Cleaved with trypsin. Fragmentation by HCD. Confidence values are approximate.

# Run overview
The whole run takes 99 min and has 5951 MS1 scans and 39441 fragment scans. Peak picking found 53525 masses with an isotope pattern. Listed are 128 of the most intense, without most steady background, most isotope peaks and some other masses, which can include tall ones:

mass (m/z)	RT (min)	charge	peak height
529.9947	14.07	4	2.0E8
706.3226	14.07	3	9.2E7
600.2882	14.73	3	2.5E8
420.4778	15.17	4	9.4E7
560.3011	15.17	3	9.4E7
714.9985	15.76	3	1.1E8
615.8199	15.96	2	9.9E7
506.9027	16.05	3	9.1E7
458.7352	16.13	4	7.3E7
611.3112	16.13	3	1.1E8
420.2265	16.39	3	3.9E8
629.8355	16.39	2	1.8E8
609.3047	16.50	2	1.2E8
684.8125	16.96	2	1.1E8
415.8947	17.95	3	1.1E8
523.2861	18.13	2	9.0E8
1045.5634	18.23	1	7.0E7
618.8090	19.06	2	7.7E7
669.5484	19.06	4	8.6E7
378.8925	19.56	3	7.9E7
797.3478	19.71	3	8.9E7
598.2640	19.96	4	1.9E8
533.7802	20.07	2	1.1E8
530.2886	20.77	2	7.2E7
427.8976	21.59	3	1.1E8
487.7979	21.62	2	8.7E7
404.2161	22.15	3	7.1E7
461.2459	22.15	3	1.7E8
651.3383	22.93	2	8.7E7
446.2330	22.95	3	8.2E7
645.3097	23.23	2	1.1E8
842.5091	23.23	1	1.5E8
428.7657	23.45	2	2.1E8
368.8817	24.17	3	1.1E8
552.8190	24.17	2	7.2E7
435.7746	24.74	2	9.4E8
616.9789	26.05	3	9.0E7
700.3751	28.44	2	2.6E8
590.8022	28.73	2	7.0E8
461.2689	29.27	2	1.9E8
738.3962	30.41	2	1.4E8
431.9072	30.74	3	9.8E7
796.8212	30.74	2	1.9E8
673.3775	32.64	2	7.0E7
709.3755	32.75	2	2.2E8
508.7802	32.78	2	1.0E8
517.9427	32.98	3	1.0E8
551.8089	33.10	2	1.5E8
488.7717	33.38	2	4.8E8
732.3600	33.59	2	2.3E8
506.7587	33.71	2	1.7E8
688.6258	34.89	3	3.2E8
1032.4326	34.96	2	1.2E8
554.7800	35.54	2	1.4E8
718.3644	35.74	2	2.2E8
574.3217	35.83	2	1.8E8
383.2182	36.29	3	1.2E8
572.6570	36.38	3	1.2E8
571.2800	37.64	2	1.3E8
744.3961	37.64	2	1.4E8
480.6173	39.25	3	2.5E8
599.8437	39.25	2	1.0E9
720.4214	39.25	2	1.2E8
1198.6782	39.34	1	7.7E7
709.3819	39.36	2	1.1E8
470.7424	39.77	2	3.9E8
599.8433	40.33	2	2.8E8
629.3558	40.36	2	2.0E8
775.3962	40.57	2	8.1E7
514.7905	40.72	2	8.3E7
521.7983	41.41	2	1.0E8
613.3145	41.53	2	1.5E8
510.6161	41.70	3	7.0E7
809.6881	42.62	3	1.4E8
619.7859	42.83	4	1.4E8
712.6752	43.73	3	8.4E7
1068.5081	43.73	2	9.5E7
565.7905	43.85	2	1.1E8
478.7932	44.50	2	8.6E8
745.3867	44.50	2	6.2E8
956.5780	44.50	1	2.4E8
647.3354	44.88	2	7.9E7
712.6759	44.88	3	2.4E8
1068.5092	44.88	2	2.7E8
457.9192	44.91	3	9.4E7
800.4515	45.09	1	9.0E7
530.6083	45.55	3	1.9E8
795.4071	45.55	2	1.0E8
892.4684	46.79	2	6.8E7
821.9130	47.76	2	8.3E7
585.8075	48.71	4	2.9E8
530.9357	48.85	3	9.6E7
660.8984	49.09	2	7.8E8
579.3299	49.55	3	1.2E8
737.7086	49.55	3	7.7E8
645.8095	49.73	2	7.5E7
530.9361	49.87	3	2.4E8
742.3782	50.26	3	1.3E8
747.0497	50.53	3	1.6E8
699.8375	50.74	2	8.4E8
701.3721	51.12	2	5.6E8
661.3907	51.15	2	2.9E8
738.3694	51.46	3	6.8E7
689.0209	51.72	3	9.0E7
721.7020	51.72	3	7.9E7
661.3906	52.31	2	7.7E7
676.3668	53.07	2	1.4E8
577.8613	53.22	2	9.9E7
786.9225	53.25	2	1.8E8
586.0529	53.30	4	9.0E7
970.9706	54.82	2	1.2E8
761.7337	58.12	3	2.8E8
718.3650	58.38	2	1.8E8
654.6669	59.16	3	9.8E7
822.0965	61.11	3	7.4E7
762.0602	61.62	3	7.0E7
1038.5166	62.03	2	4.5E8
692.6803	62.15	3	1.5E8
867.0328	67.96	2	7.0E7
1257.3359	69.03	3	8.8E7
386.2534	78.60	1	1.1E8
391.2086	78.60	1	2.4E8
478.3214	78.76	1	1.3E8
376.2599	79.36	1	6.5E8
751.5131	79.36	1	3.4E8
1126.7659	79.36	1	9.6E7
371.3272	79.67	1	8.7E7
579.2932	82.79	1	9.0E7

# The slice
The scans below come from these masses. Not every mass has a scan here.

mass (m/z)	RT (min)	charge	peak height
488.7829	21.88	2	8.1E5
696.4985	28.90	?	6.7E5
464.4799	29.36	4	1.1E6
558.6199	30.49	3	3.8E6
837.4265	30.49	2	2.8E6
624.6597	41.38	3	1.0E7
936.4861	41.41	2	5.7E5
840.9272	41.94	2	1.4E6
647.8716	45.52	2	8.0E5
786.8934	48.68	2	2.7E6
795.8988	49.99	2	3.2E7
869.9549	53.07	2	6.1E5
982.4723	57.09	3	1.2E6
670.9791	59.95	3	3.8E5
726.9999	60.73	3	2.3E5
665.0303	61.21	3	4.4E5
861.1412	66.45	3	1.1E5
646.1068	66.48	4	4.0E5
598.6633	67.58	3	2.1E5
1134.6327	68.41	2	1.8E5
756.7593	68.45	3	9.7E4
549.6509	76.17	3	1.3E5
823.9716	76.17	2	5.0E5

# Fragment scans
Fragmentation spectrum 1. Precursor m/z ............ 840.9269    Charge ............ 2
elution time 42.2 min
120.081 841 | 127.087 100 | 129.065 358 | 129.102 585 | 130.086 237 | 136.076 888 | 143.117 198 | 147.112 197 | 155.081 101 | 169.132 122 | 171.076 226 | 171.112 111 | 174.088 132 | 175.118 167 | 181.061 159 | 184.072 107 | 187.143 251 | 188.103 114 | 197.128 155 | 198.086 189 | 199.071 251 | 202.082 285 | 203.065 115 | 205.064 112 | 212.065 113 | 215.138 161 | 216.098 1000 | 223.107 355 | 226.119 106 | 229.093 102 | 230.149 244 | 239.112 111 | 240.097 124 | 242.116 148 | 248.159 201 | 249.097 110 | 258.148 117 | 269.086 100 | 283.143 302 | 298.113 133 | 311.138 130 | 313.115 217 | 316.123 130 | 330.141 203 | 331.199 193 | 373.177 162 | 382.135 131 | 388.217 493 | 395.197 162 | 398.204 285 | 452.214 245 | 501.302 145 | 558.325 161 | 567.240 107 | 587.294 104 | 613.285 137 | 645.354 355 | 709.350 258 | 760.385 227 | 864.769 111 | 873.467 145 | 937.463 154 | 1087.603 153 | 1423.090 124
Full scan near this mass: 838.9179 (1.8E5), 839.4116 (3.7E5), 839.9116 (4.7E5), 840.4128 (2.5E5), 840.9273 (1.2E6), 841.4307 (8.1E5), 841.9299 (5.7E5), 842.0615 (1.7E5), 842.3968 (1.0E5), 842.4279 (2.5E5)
What each peak is: 129.102 = y1-18, 130.086 = y1-17, 147.112 = y1, 188.103 = a2, 198.086 = b2-18, 199.071 = b2-17, 216.098 = b2, 230.149 = y2-18, 248.159 = y2, 298.113 = internal NNS-18, 313.115 = b3-17, 316.123 = internal NNS, 330.141 = b3, 331.199 = y3-64, 388.217 = y4-64, 395.197 = y3, 452.214 = y4, 501.302 = y5-64, 558.325 = y6-64, 613.285 = b6-18, 645.354 = y7-64, 709.350 = y7, 760.385 = y8-64, 873.467 = y9-64, 937.463 = y9
Interpretation: TNNSLTIIDSGIGM(ox)TK, tentative, 60%; alternatively TNNTLSIIDSGIGM(ox)TK, speculative, 30%
More than one sequence is compatible with the scan.

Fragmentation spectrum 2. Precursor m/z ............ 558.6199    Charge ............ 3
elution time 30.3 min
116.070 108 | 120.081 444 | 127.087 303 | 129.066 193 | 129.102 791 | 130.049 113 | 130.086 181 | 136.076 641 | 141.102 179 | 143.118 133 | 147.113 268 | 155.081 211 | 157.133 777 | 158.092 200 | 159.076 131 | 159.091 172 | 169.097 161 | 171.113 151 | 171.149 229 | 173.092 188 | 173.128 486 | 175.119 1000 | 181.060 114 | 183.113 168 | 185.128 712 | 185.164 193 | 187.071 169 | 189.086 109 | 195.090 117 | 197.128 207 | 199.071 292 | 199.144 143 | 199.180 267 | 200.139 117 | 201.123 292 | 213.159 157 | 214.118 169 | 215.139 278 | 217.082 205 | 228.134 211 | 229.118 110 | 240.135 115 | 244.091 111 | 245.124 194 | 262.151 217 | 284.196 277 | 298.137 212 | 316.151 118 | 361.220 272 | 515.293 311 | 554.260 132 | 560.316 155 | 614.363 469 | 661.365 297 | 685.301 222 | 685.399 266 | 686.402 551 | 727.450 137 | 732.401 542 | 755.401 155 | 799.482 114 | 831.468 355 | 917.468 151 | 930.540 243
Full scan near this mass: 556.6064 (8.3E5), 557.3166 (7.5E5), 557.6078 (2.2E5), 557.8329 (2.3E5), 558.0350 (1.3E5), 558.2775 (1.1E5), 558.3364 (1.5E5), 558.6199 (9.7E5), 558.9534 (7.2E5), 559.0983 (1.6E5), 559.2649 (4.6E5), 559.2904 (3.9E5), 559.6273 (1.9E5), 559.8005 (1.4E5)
What each peak is: 136.076 = Imm-Y, 158.092 = y1-17, 175.119 = y1, 199.180 = a2, 245.124 = y2-17, 262.151 = y2, 284.196 = b3, 554.260 = y4, 685.301 = y5
Interpretation: LIGHQVNVQMEYSR, good, 90%

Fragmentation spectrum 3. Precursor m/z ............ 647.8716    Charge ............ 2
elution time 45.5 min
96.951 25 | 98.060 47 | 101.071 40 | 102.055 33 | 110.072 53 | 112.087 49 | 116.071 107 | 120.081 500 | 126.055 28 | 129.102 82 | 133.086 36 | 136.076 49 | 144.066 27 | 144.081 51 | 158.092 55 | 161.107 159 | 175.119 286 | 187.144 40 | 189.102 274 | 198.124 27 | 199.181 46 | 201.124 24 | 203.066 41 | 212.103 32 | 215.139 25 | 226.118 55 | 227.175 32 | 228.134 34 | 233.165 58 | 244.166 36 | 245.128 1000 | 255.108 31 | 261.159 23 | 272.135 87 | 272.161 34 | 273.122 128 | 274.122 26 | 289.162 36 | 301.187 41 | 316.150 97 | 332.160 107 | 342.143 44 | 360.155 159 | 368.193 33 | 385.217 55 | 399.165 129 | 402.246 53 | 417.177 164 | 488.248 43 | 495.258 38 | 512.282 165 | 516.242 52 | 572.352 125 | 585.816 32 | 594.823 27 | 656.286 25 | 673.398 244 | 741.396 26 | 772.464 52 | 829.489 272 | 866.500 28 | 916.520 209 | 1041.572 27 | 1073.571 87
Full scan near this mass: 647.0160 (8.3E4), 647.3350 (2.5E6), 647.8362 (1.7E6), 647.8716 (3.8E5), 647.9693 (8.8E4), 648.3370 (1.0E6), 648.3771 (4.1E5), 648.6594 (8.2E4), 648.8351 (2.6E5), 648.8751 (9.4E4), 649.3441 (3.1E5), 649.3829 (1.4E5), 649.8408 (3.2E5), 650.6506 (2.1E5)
What each peak is: 101.071 = Imm-Q, 129.102 = y1-18, 203.066 = b2, 244.166 = y2, 301.187 = y3, 316.150 = b3, 495.258 = y5-17, 512.282 = y5
Interpretation: SDILIQIPNGPK, good, 90%

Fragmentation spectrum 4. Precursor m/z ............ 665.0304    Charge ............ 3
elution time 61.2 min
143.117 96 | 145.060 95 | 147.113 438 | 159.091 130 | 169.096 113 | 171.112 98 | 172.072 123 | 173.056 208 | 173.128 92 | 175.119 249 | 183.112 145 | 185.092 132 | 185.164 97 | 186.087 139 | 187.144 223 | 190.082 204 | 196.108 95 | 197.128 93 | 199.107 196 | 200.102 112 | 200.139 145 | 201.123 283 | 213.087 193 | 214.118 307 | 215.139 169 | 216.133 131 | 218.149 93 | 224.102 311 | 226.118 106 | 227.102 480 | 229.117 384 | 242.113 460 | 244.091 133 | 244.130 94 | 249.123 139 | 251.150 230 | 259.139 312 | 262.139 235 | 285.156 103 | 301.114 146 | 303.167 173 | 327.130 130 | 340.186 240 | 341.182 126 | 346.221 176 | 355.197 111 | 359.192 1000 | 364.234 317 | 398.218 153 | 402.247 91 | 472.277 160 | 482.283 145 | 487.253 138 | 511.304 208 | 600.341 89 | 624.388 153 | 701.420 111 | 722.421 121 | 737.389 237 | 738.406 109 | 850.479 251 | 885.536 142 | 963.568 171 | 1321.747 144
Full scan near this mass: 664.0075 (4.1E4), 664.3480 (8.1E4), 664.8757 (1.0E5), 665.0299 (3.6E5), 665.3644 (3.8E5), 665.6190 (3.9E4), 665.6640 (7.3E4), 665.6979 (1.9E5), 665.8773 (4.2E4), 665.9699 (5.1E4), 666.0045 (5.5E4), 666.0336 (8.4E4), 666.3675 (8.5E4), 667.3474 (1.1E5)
What each peak is: 147.113 = y1, 242.113 = b2-17, 244.130 = b4^2, 259.139 = b2, 262.139 = y2, 301.114 = internal DGQ, 340.186 = internal PEL, 341.182 = y3-18, 355.197 = b3-17, 359.192 = y3, 364.234 = internal IHI, 398.218 = internal FIH, 472.277 = y4, 487.253 = b4, 511.304 = internal LFIH, 600.341 = internal PELFI, 722.421 = y6, 1321.747 = y11
Interpretation: SK(carb)LDGQPELFIHIIPDK, fair, 70%; alternatively (carb)-SKLDGQPELFIHIIPDK, speculative, 20%
Localization is not certain.

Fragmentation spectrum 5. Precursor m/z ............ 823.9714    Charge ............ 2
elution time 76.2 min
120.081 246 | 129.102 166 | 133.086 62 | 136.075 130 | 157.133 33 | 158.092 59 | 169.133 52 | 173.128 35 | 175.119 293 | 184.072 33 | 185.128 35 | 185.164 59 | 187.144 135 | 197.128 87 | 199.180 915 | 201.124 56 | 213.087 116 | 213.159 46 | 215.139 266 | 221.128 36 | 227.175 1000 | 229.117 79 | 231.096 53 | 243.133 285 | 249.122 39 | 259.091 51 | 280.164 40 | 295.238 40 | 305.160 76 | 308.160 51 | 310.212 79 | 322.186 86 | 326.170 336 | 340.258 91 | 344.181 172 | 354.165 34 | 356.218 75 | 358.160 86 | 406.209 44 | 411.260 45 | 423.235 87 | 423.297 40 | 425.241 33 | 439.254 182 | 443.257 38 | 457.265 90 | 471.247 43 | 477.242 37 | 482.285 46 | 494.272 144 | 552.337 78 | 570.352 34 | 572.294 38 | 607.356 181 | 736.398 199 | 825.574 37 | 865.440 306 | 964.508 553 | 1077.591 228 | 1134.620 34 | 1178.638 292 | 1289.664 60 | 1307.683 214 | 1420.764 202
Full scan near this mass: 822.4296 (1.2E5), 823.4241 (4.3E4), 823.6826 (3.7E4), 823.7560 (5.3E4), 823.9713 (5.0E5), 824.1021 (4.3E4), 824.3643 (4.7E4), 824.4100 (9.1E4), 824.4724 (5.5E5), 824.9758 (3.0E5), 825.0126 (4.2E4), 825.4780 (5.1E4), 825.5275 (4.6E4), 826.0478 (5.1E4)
What each peak is: 120.081 = Imm-F, 157.133 = internal IA-28, 158.092 = y1-17, 175.119 = y1, 185.128 = internal IA, 185.164 = internal IV-28, 187.144 = internal TI-28, 197.128 = internal TI-18, 199.180 = a2, 201.124 = internal VE-28, 213.087 = internal ET-18, 213.159 = internal IV, 215.139 = internal TI, 221.128 = internal TF-28, 227.175 = b2, 229.117 = internal VE, 231.096 = internal ET, 243.133 = internal LE, 249.122 = internal TF, 259.091 = internal EE, 305.160 = y2-17, 322.186 = y2, 326.170 = internal LET-18, 340.258 = b3, 344.181 = internal LET, 356.218 = internal LLE, 358.160 = internal VEE, 406.209 = y3-17, 423.235 = y3, 457.265 = internal LLET, 471.247 = internal IVEE, 477.242 = y4-17, 494.272 = y4, 552.337 = b5-18, 570.352 = b5, 607.356 = y5, 736.398 = y6, 865.440 = y7, 964.508 = y8, 1077.591 = y9, 1178.638 = y10, 1289.664 = y11-18, 1307.683 = y11, 1420.764 = y12
Interpretation: ILLETIVEEIATFR, firm, 99%

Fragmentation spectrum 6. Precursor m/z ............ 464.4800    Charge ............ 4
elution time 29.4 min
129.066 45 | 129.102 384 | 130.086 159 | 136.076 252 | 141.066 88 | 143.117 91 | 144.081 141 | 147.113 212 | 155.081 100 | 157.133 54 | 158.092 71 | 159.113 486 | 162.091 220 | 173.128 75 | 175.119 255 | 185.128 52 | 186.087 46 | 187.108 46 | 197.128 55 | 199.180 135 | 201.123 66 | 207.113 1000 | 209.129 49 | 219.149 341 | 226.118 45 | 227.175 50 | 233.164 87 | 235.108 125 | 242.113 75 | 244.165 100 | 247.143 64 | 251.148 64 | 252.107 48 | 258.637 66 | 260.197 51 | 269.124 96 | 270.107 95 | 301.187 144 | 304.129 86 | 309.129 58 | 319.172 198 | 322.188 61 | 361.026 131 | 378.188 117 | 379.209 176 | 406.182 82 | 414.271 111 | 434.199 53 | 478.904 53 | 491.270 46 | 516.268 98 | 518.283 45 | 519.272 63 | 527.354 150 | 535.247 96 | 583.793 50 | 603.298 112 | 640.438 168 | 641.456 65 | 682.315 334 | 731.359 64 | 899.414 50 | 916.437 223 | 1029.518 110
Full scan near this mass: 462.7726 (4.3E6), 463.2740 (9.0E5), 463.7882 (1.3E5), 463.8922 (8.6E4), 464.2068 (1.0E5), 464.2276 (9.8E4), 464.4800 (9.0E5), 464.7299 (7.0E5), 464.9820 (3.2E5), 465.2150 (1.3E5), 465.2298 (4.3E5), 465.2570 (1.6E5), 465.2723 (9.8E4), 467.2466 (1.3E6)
What each peak is: 158.092 = y1-17, 175.119 = y1, 207.113 = a2, 235.108 = b2, 258.637 = y4^2, 269.124 = internal PGN, 304.129 = b3-18, 309.129 = internal GNH, 322.188 = y2, 379.209 = y3, 406.182 = internal PGNH, 478.904 = y13^3, 516.268 = y4, 583.793 = y10^2, 603.298 = y5, 731.359 = y6, 899.414 = y8-17, 916.437 = y8, 1029.518 = y9
Interpretation: SFSVPGNHLGQQSHGFR, firm, 99%

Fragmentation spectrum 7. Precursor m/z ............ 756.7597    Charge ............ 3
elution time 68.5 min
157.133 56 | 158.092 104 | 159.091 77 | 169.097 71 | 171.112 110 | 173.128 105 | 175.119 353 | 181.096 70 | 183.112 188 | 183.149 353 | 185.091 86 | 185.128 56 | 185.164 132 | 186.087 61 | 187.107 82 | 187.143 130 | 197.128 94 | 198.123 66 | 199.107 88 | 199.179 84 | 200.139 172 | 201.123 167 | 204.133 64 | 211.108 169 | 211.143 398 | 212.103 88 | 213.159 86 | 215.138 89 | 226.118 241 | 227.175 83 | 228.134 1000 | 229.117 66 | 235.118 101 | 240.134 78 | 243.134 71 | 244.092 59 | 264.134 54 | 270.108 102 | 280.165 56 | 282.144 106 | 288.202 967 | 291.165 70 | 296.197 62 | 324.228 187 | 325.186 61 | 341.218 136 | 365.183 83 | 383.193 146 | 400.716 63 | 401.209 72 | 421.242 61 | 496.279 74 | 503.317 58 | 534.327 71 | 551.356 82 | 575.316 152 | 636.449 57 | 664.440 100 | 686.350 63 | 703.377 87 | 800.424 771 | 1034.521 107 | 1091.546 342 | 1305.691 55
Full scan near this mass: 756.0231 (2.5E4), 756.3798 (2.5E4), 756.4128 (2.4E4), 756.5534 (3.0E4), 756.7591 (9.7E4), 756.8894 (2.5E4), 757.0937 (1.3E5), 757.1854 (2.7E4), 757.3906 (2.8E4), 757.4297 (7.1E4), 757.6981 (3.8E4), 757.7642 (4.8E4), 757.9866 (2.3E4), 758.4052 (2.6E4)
What each peak is: 158.092 = y1-17, 171.112 = internal IG, 175.119 = y1, 181.096 = internal PT-18, 183.149 = internal LP-28, 187.143 = internal TI-28, 197.128 = internal TI-18, 198.123 = internal PQ-28, 199.107 = internal PT, 199.179 = internal IL-28, 200.139 = a2, 201.123 = internal DL-28, 211.108 = b2-17, 211.143 = internal LP, 215.138 = internal TI, 226.118 = internal PQ, 227.175 = internal IL, 228.134 = b2, 229.117 = internal DL, 288.202 = y2, 324.228 = internal LPI, 325.186 = internal NLP, 341.218 = b3, 400.716 = y7^2, 421.242 = b4-17, 534.327 = b5-17, 551.356 = b5, 575.316 = y5, 664.440 = b6, 686.350 = y6-17, 703.377 = y6, 800.424 = y7, 1034.521 = y9, 1091.546 = y10, 1305.691 = y12
Interpretation: LNLPILPTTTIGSFPQTADLR, firm, 99%

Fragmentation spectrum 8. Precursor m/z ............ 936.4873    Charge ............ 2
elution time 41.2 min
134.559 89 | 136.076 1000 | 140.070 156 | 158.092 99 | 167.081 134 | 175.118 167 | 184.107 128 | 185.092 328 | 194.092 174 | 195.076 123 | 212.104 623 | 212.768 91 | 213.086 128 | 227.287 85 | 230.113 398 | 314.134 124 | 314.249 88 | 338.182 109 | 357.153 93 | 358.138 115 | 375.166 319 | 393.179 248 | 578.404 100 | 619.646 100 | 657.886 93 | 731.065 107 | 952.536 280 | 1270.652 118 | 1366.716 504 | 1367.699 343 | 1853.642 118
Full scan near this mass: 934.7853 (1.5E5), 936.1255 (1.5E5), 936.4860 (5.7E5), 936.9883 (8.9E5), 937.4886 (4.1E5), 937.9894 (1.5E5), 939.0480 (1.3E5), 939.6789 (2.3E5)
What each peak is: 136.076 = Imm-Y, 158.092 = y1-17, 167.081 = internal PS-18, 175.118 = y1, 185.092 = internal PS, 212.104 = b2-18, 213.086 = b2-17, 230.113 = b2, 314.134 = internal PSE, 338.182 = y2, 375.166 = b3-18, 393.179 = b3, 952.536 = y8, 1366.716 = y12
Interpretation: QTYLPSETPAPLVHYR, good, 90%

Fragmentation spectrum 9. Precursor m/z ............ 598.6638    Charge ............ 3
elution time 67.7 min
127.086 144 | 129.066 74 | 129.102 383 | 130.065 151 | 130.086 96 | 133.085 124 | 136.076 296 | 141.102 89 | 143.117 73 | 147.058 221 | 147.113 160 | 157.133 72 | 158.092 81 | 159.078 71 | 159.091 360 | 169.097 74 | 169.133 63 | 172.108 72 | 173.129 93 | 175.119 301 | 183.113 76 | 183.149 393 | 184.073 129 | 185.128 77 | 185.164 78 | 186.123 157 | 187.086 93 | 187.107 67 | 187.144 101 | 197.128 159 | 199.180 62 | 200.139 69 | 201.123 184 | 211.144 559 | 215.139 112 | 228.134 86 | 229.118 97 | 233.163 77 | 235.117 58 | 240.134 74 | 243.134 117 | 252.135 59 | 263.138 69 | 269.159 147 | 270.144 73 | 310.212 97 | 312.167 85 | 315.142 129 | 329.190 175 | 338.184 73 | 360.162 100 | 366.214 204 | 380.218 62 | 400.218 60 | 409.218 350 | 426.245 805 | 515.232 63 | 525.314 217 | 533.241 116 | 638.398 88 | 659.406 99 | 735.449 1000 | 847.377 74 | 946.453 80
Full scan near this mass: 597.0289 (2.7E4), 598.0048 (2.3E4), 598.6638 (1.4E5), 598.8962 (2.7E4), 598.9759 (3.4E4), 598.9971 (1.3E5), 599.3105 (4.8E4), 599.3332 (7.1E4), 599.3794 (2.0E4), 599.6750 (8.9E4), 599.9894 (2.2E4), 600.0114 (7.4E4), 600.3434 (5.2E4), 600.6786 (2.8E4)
What each peak is: 158.092 = y1-17, 159.078 = b2, 159.091 = Imm-W, 175.119 = y1, 252.135 = internal PPG, 310.212 = internal VLP, 312.167 = y3-17, 329.190 = y3, 409.218 = y4-17, 426.245 = y4, 515.232 = b5-18, 525.314 = y5, 533.241 = b5, 638.398 = y6, 735.449 = y7, 847.377 = b7, 946.453 = b8
Interpretation: TGC(pam)SLWQVLPLVPPGR, fair, 70%; alternatively anything else, speculative, 30%

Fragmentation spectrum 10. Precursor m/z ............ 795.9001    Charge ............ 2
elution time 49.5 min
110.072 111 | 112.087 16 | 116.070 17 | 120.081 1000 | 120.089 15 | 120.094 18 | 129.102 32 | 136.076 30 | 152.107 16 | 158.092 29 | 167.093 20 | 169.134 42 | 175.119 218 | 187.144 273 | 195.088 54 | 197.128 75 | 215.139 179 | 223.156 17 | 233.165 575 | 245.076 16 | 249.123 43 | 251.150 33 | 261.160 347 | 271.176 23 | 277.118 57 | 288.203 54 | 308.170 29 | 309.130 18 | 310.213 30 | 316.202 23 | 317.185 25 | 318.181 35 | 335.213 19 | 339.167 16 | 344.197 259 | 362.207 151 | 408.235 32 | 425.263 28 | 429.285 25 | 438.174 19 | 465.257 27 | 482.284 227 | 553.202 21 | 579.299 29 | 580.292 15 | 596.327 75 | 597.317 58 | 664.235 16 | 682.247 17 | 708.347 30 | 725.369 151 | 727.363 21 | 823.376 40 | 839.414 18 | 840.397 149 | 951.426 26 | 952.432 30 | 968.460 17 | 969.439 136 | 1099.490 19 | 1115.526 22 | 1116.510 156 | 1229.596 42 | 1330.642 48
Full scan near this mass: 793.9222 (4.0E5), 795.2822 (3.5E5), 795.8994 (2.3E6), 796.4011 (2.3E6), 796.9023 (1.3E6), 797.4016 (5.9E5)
What each peak is: 110.072 = Imm-H, 112.087 = Imm-R-17, 120.081 = Imm-F, 158.092 = y1-17, 167.093 = internal GH-28, 175.119 = y1, 187.144 = internal LT-28, 195.088 = internal GH, 197.128 = internal LT-18, 215.139 = internal LT, 223.156 = internal HI-28, 233.165 = a2, 245.076 = internal EN(deam), 249.123 = internal FE-28, 251.150 = internal HI, 261.160 = b2, 271.176 = y2-17, 277.118 = internal FE, 288.203 = y2, 308.170 = internal GHI, 309.130 = internal NGH, 344.197 = b3-18, 362.207 = b3, 408.235 = y3-17, 425.263 = y3, 438.174 = internal ENGH, 465.257 = y4-17, 482.284 = y4, 579.299 = y5-17, 596.327 = y5, 708.347 = y6-17, 725.369 = y6, 823.376 = y7-17, 840.397 = y7, 951.426 = y8-18, 952.432 = y8-18 M+1, 969.439 = y8, 1099.490 = y9-17, 1116.510 = y9, 1229.596 = y10, 1330.642 = y11
Interpretation: FLTLFEN(deam)ENGHIR, good, 90%; alternatively FLTLFENEN(deam)GHIR, speculative, 10%
Localization is not certain.

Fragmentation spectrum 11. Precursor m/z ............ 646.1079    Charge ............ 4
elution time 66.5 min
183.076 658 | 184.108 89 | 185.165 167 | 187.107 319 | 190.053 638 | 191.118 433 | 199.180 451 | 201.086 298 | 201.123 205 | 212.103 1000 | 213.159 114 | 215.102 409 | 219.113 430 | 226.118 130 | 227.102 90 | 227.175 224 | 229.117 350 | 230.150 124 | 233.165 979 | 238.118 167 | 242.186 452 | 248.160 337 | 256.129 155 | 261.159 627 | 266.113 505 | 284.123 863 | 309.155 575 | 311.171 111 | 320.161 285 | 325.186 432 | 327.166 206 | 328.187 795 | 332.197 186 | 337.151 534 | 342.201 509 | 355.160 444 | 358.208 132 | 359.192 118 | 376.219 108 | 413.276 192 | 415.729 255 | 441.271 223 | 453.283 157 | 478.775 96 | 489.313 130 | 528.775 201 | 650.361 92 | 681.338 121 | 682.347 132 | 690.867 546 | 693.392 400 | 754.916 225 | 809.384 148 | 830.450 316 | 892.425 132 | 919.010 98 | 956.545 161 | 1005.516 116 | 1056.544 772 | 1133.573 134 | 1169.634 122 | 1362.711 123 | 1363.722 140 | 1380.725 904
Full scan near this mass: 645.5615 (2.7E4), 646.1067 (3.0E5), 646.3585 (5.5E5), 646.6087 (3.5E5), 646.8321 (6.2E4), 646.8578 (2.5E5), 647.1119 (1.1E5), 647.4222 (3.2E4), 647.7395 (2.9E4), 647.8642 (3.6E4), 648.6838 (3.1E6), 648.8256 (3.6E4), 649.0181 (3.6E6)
What each peak is: 183.076 = b2-18, 201.086 = b2, 230.150 = y2-18, 248.160 = y2, 284.123 = b3-18, 320.161 = internal TAF, 325.186 = internal PNL, 328.187 = internal LDV, 332.197 = internal AFL, 342.201 = internal LLD, 355.160 = b4-18, 358.208 = y3-18, 359.192 = y3-17, 376.219 = y3, 415.729 = y7^2, 441.271 = internal LLDV, 453.283 = internal LKPN, 528.775 = y9^2, 650.361 = y17^3, 681.338 = internal PEHGFL, 682.347 = y12-17^2, 690.867 = y12^2, 693.392 = y6, 754.916 = y13^2, 830.450 = y7, 1056.544 = y9, 1169.634 = y10, 1362.711 = y12-18, 1363.722 = y12-18 M+1, 1380.725 = y12
Interpretation: EATAFLLDVLKPNLPEHGFLQTK, firm, 99%

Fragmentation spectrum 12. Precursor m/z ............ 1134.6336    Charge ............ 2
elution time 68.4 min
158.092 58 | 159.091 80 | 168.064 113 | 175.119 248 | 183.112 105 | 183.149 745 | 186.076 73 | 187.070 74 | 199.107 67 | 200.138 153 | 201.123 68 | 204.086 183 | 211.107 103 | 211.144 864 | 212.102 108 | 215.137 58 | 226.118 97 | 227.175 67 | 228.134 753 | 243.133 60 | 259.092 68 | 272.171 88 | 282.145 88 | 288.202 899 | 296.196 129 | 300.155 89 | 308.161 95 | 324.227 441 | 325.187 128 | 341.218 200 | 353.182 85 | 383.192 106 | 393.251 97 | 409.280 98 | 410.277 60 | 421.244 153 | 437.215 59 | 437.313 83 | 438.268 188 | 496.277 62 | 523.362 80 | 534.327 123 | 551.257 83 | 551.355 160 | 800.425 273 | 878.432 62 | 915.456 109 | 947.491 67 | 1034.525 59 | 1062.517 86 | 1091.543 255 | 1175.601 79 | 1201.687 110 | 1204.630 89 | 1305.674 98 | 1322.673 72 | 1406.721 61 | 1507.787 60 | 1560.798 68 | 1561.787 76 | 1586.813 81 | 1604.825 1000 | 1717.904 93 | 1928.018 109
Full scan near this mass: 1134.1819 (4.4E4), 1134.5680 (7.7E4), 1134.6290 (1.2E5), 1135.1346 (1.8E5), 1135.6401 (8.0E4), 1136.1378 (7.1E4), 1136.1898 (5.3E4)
Same neutral mass as scan 7, at another charge and at about the same time. Recurring here: that scan's b3, b5, y1, y2, y7, y9, y10 and y12.
What each peak is: 158.092 = y1-17, 175.119 = y1, 183.149 = internal LP-28, 187.070 = internal AD, 199.107 = internal PT, 200.138 = a2, 211.107 = b2-17, 211.144 = internal LP, 215.137 = internal TI, 226.118 = internal PQ, 227.175 = internal IL, 228.134 = b2, 282.145 = internal PTT-18, 288.202 = y2, 300.155 = internal PTT, 324.227 = internal LPI, 325.187 = internal NLP, 341.218 = b3, 410.277 = a4, 421.244 = b4-17, 437.313 = internal LPIL, 438.268 = b4, 523.362 = a5, 534.327 = b5-17, 551.355 = b5, 800.425 = y7, 947.491 = y8, 1034.525 = y9, 1091.543 = y10, 1204.630 = y11, 1305.674 = y12, 1406.721 = y13, 1507.787 = y14, 1586.813 = y15-18, 1604.825 = y15, 1717.904 = y16
Interpretation: LNLPILPTTTIGSFPQTADLR, firm, 99%

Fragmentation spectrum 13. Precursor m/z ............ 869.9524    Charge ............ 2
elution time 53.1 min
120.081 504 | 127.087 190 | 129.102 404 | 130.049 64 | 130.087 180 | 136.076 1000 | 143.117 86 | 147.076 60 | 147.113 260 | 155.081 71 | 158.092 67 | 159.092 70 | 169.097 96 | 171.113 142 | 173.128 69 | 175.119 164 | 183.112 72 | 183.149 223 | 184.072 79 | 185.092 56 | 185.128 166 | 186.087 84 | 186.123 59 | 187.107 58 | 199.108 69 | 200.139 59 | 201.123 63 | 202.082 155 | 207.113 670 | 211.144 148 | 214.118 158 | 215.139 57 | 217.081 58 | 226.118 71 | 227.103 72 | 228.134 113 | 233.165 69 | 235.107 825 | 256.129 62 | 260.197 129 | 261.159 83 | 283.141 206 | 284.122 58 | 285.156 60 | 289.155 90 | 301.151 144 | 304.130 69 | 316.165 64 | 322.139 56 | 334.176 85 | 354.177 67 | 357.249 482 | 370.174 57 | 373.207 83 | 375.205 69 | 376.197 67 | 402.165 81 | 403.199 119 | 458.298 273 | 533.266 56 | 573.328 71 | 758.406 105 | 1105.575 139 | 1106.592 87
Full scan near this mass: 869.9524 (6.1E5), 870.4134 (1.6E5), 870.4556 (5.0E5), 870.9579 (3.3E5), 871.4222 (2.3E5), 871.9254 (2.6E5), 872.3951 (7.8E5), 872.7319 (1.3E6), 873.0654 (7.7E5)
What each peak is: 120.081 = Imm-F, 129.102 = y1-18, 130.087 = y1-17, 136.076 = Imm-Y, 143.117 = internal AV-28, 147.113 = y1, 158.092 = internal NA-28, 169.097 = internal SV-18, 171.113 = internal AV, 183.149 = internal PL-28, 184.072 = internal NS-18, 186.087 = internal NA, 186.123 = internal VN-28, 187.107 = internal SV, 199.108 = internal TP, 200.139 = internal IN-28, 202.082 = internal NS, 207.113 = a2, 211.144 = internal PL, 214.118 = internal VN, 217.081 = internal DT, 228.134 = internal IN, 233.165 = internal FI-28, 235.107 = b2, 260.197 = y2, 261.159 = internal FI, 283.141 = internal VNS-18, 285.156 = internal AVN, 301.151 = internal VNS, 316.165 = b3-18, 334.176 = b3, 357.249 = y3, 375.205 = internal FIN, 402.165 = internal NADT, 458.298 = y4, 573.328 = y5, 758.406 = y7
Interpretation: YAVNSVSFINADTPLK, firm, 99%

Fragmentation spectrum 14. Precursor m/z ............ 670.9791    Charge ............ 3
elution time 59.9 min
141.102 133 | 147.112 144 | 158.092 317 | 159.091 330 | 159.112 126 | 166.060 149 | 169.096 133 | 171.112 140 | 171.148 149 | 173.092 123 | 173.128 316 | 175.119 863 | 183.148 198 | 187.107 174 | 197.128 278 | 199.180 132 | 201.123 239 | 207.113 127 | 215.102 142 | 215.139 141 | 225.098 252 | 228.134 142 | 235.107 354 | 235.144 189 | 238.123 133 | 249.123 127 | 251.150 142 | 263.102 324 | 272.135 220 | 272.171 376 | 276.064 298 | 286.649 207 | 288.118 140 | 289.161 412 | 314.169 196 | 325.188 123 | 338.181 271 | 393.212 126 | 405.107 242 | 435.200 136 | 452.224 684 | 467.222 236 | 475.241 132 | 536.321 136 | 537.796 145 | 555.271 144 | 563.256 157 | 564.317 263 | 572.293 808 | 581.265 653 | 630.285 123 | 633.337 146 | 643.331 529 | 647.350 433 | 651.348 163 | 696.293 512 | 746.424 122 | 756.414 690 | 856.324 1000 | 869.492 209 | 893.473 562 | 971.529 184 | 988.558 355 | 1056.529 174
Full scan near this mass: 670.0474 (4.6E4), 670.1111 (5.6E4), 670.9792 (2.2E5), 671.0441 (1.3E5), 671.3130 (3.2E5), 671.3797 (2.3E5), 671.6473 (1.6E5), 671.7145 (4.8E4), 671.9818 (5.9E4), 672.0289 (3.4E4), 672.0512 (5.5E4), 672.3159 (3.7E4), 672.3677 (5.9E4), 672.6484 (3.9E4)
What each peak is: 158.092 = y1-17, 175.119 = y1, 187.107 = a2, 215.102 = b2, 272.135 = y3-17, 289.161 = y3, 314.169 = b3, 338.181 = internal IHS, 405.107 = internal C(cam)DE, 435.200 = y4-17, 452.224 = y4, 467.222 = internal HSLE, 536.321 = a5, 563.256 = y5-18, 564.317 = b5, 581.265 = y5, 633.337 = b6-18, 651.348 = b6, 696.293 = y6, 746.424 = b7-18, 856.324 = y7, 893.473 = b8, 1056.529 = b9
Interpretation: VDVIHSLEYVC(cam)DEYGGR, firm, 99%

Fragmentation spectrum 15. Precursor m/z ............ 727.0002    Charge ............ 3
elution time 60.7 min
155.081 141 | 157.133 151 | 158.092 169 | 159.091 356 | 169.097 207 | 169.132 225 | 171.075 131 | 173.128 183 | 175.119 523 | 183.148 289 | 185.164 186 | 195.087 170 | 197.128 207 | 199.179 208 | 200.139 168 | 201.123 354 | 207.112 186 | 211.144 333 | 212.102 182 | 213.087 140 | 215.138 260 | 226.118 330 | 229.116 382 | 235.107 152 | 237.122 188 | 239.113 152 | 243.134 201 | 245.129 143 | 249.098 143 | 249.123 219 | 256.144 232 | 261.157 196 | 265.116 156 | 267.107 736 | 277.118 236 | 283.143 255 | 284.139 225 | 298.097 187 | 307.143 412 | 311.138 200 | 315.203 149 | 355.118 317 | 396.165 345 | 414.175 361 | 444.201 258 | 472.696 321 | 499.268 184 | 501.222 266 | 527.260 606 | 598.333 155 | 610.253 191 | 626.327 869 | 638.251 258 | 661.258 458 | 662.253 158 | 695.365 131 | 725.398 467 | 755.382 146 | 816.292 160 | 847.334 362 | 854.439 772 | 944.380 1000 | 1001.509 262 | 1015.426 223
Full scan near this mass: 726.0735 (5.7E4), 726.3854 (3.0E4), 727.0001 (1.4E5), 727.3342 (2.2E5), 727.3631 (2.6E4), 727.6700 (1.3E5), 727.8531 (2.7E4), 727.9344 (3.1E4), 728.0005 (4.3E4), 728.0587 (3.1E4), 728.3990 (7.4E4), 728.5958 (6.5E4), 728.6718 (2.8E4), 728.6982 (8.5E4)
What each peak is: 159.091 = Imm-W, 169.097 = internal AP, 195.087 = internal GH, 201.123 = internal VE-28, 207.112 = internal YA-28, 229.116 = internal VE, 235.107 = internal YA, 239.113 = a2, 249.098 = b2-18, 249.123 = internal EF-28, 256.144 = internal PW-28, 261.157 = internal FI, 267.107 = b2, 277.118 = internal EF, 283.143 = internal FY-28, 284.139 = internal PW, 298.097 = internal HC(cam), 307.143 = y2, 311.138 = internal FY, 355.118 = internal C(cam)GH, 396.165 = b3-18, 414.175 = b3, 444.201 = y3, 472.696 = y7^2, 499.268 = a4, 501.222 = y4, 527.260 = b4, 598.333 = a5, 626.327 = b5, 638.251 = internal PWC(cam)GH, 661.258 = y5, 725.398 = b6, 847.334 = y6, 854.439 = b7, 944.380 = y7, 1001.509 = b8, 1015.426 = y8
Interpretation: HEFIVVEFYAPWC(cam)GHC(cam)K, firm, 99%

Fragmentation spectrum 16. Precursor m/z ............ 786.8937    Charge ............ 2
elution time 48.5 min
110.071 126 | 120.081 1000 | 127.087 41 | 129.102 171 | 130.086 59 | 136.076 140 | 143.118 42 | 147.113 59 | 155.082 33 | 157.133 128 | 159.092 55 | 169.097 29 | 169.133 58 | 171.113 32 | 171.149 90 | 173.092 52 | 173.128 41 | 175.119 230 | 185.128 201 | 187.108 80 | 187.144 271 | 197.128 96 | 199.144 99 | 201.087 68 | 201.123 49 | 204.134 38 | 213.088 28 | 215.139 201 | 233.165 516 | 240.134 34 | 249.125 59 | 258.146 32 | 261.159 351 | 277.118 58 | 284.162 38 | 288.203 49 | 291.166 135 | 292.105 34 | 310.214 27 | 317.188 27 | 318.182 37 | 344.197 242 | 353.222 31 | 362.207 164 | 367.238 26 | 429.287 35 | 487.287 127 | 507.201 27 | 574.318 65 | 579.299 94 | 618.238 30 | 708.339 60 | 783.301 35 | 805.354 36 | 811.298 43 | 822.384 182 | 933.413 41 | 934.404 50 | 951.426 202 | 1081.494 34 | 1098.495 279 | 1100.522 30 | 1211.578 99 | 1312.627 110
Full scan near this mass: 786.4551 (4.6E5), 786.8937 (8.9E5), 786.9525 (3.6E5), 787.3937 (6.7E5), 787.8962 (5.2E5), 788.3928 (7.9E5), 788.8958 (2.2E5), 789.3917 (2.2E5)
Compared with scan 10, this peptide measures about 18.01 Da lighter. The peaks in common include that scan's b2, b3, y1 and y2. Moved by the same mass: scan 10's y7 to 822.384, y8 to 951.426, y9 to 1098.495, y10 to 1211.578, y11 to 1312.627.
What each peak is: 110.071 = Imm-H, 120.081 = Imm-F, 175.119 = y1, 187.144 = internal LT-28, 197.128 = internal LT-18, 215.139 = internal LT, 233.165 = a2, 249.125 = internal FE-28, 261.159 = b2, 277.118 = internal FE, 288.203 = y2, 292.105 = internal N(-nh3)GH, 344.197 = b3-18, 362.207 = b3, 579.299 = y5, 708.339 = y6, 805.354 = y7-17, 822.384 = y7, 933.413 = y8-18, 934.404 = y8-17, 951.426 = y8, 1098.495 = y9, 1211.578 = y10, 1312.627 = y11
Interpretation: FLTLFENEN(-nh3)GHIR, fair, 70%; alternatively anything else, speculative, 30%

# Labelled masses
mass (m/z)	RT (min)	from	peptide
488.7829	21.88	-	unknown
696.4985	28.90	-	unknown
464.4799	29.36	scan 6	SFSVPGNHLGQQSHGFR
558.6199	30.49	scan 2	LIGHQVNVQMEYSR
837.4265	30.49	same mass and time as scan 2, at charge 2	LIGHQVNVQMEYSR
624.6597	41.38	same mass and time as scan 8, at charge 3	QTYLPSETPAPLVHYR
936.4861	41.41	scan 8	QTYLPSETPAPLVHYR
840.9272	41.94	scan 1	TNNSLTIIDSGIGM(ox)TK (uncertain)
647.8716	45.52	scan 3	SDILIQIPNGPK
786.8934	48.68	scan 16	FLTLFENEN(-nh3)GHIR (uncertain)
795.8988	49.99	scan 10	FLTLFEN(deam)ENGHIR (site uncertain)
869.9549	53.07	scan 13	YAVNSVSFINADTPLK
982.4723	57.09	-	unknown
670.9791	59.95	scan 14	VDVIHSLEYVC(cam)DEYGGR
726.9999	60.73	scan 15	HEFIVVEFYAPWC(cam)GHC(cam)K
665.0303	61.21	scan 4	SK(carb)LDGQPELFIHIIPDK (site uncertain)
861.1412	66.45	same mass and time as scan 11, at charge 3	EATAFLLDVLKPNLPEHGFLQTK
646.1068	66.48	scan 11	EATAFLLDVLKPNLPEHGFLQTK
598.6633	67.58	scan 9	TGC(pam)SLWQVLPLVPPGR (uncertain)
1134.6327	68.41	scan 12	LNLPILPTTTIGSFPQTADLR
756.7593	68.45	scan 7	LNLPILPTTTIGSFPQTADLR
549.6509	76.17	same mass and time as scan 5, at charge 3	ILLETIVEEIATFR
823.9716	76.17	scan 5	ILLETIVEEIATFR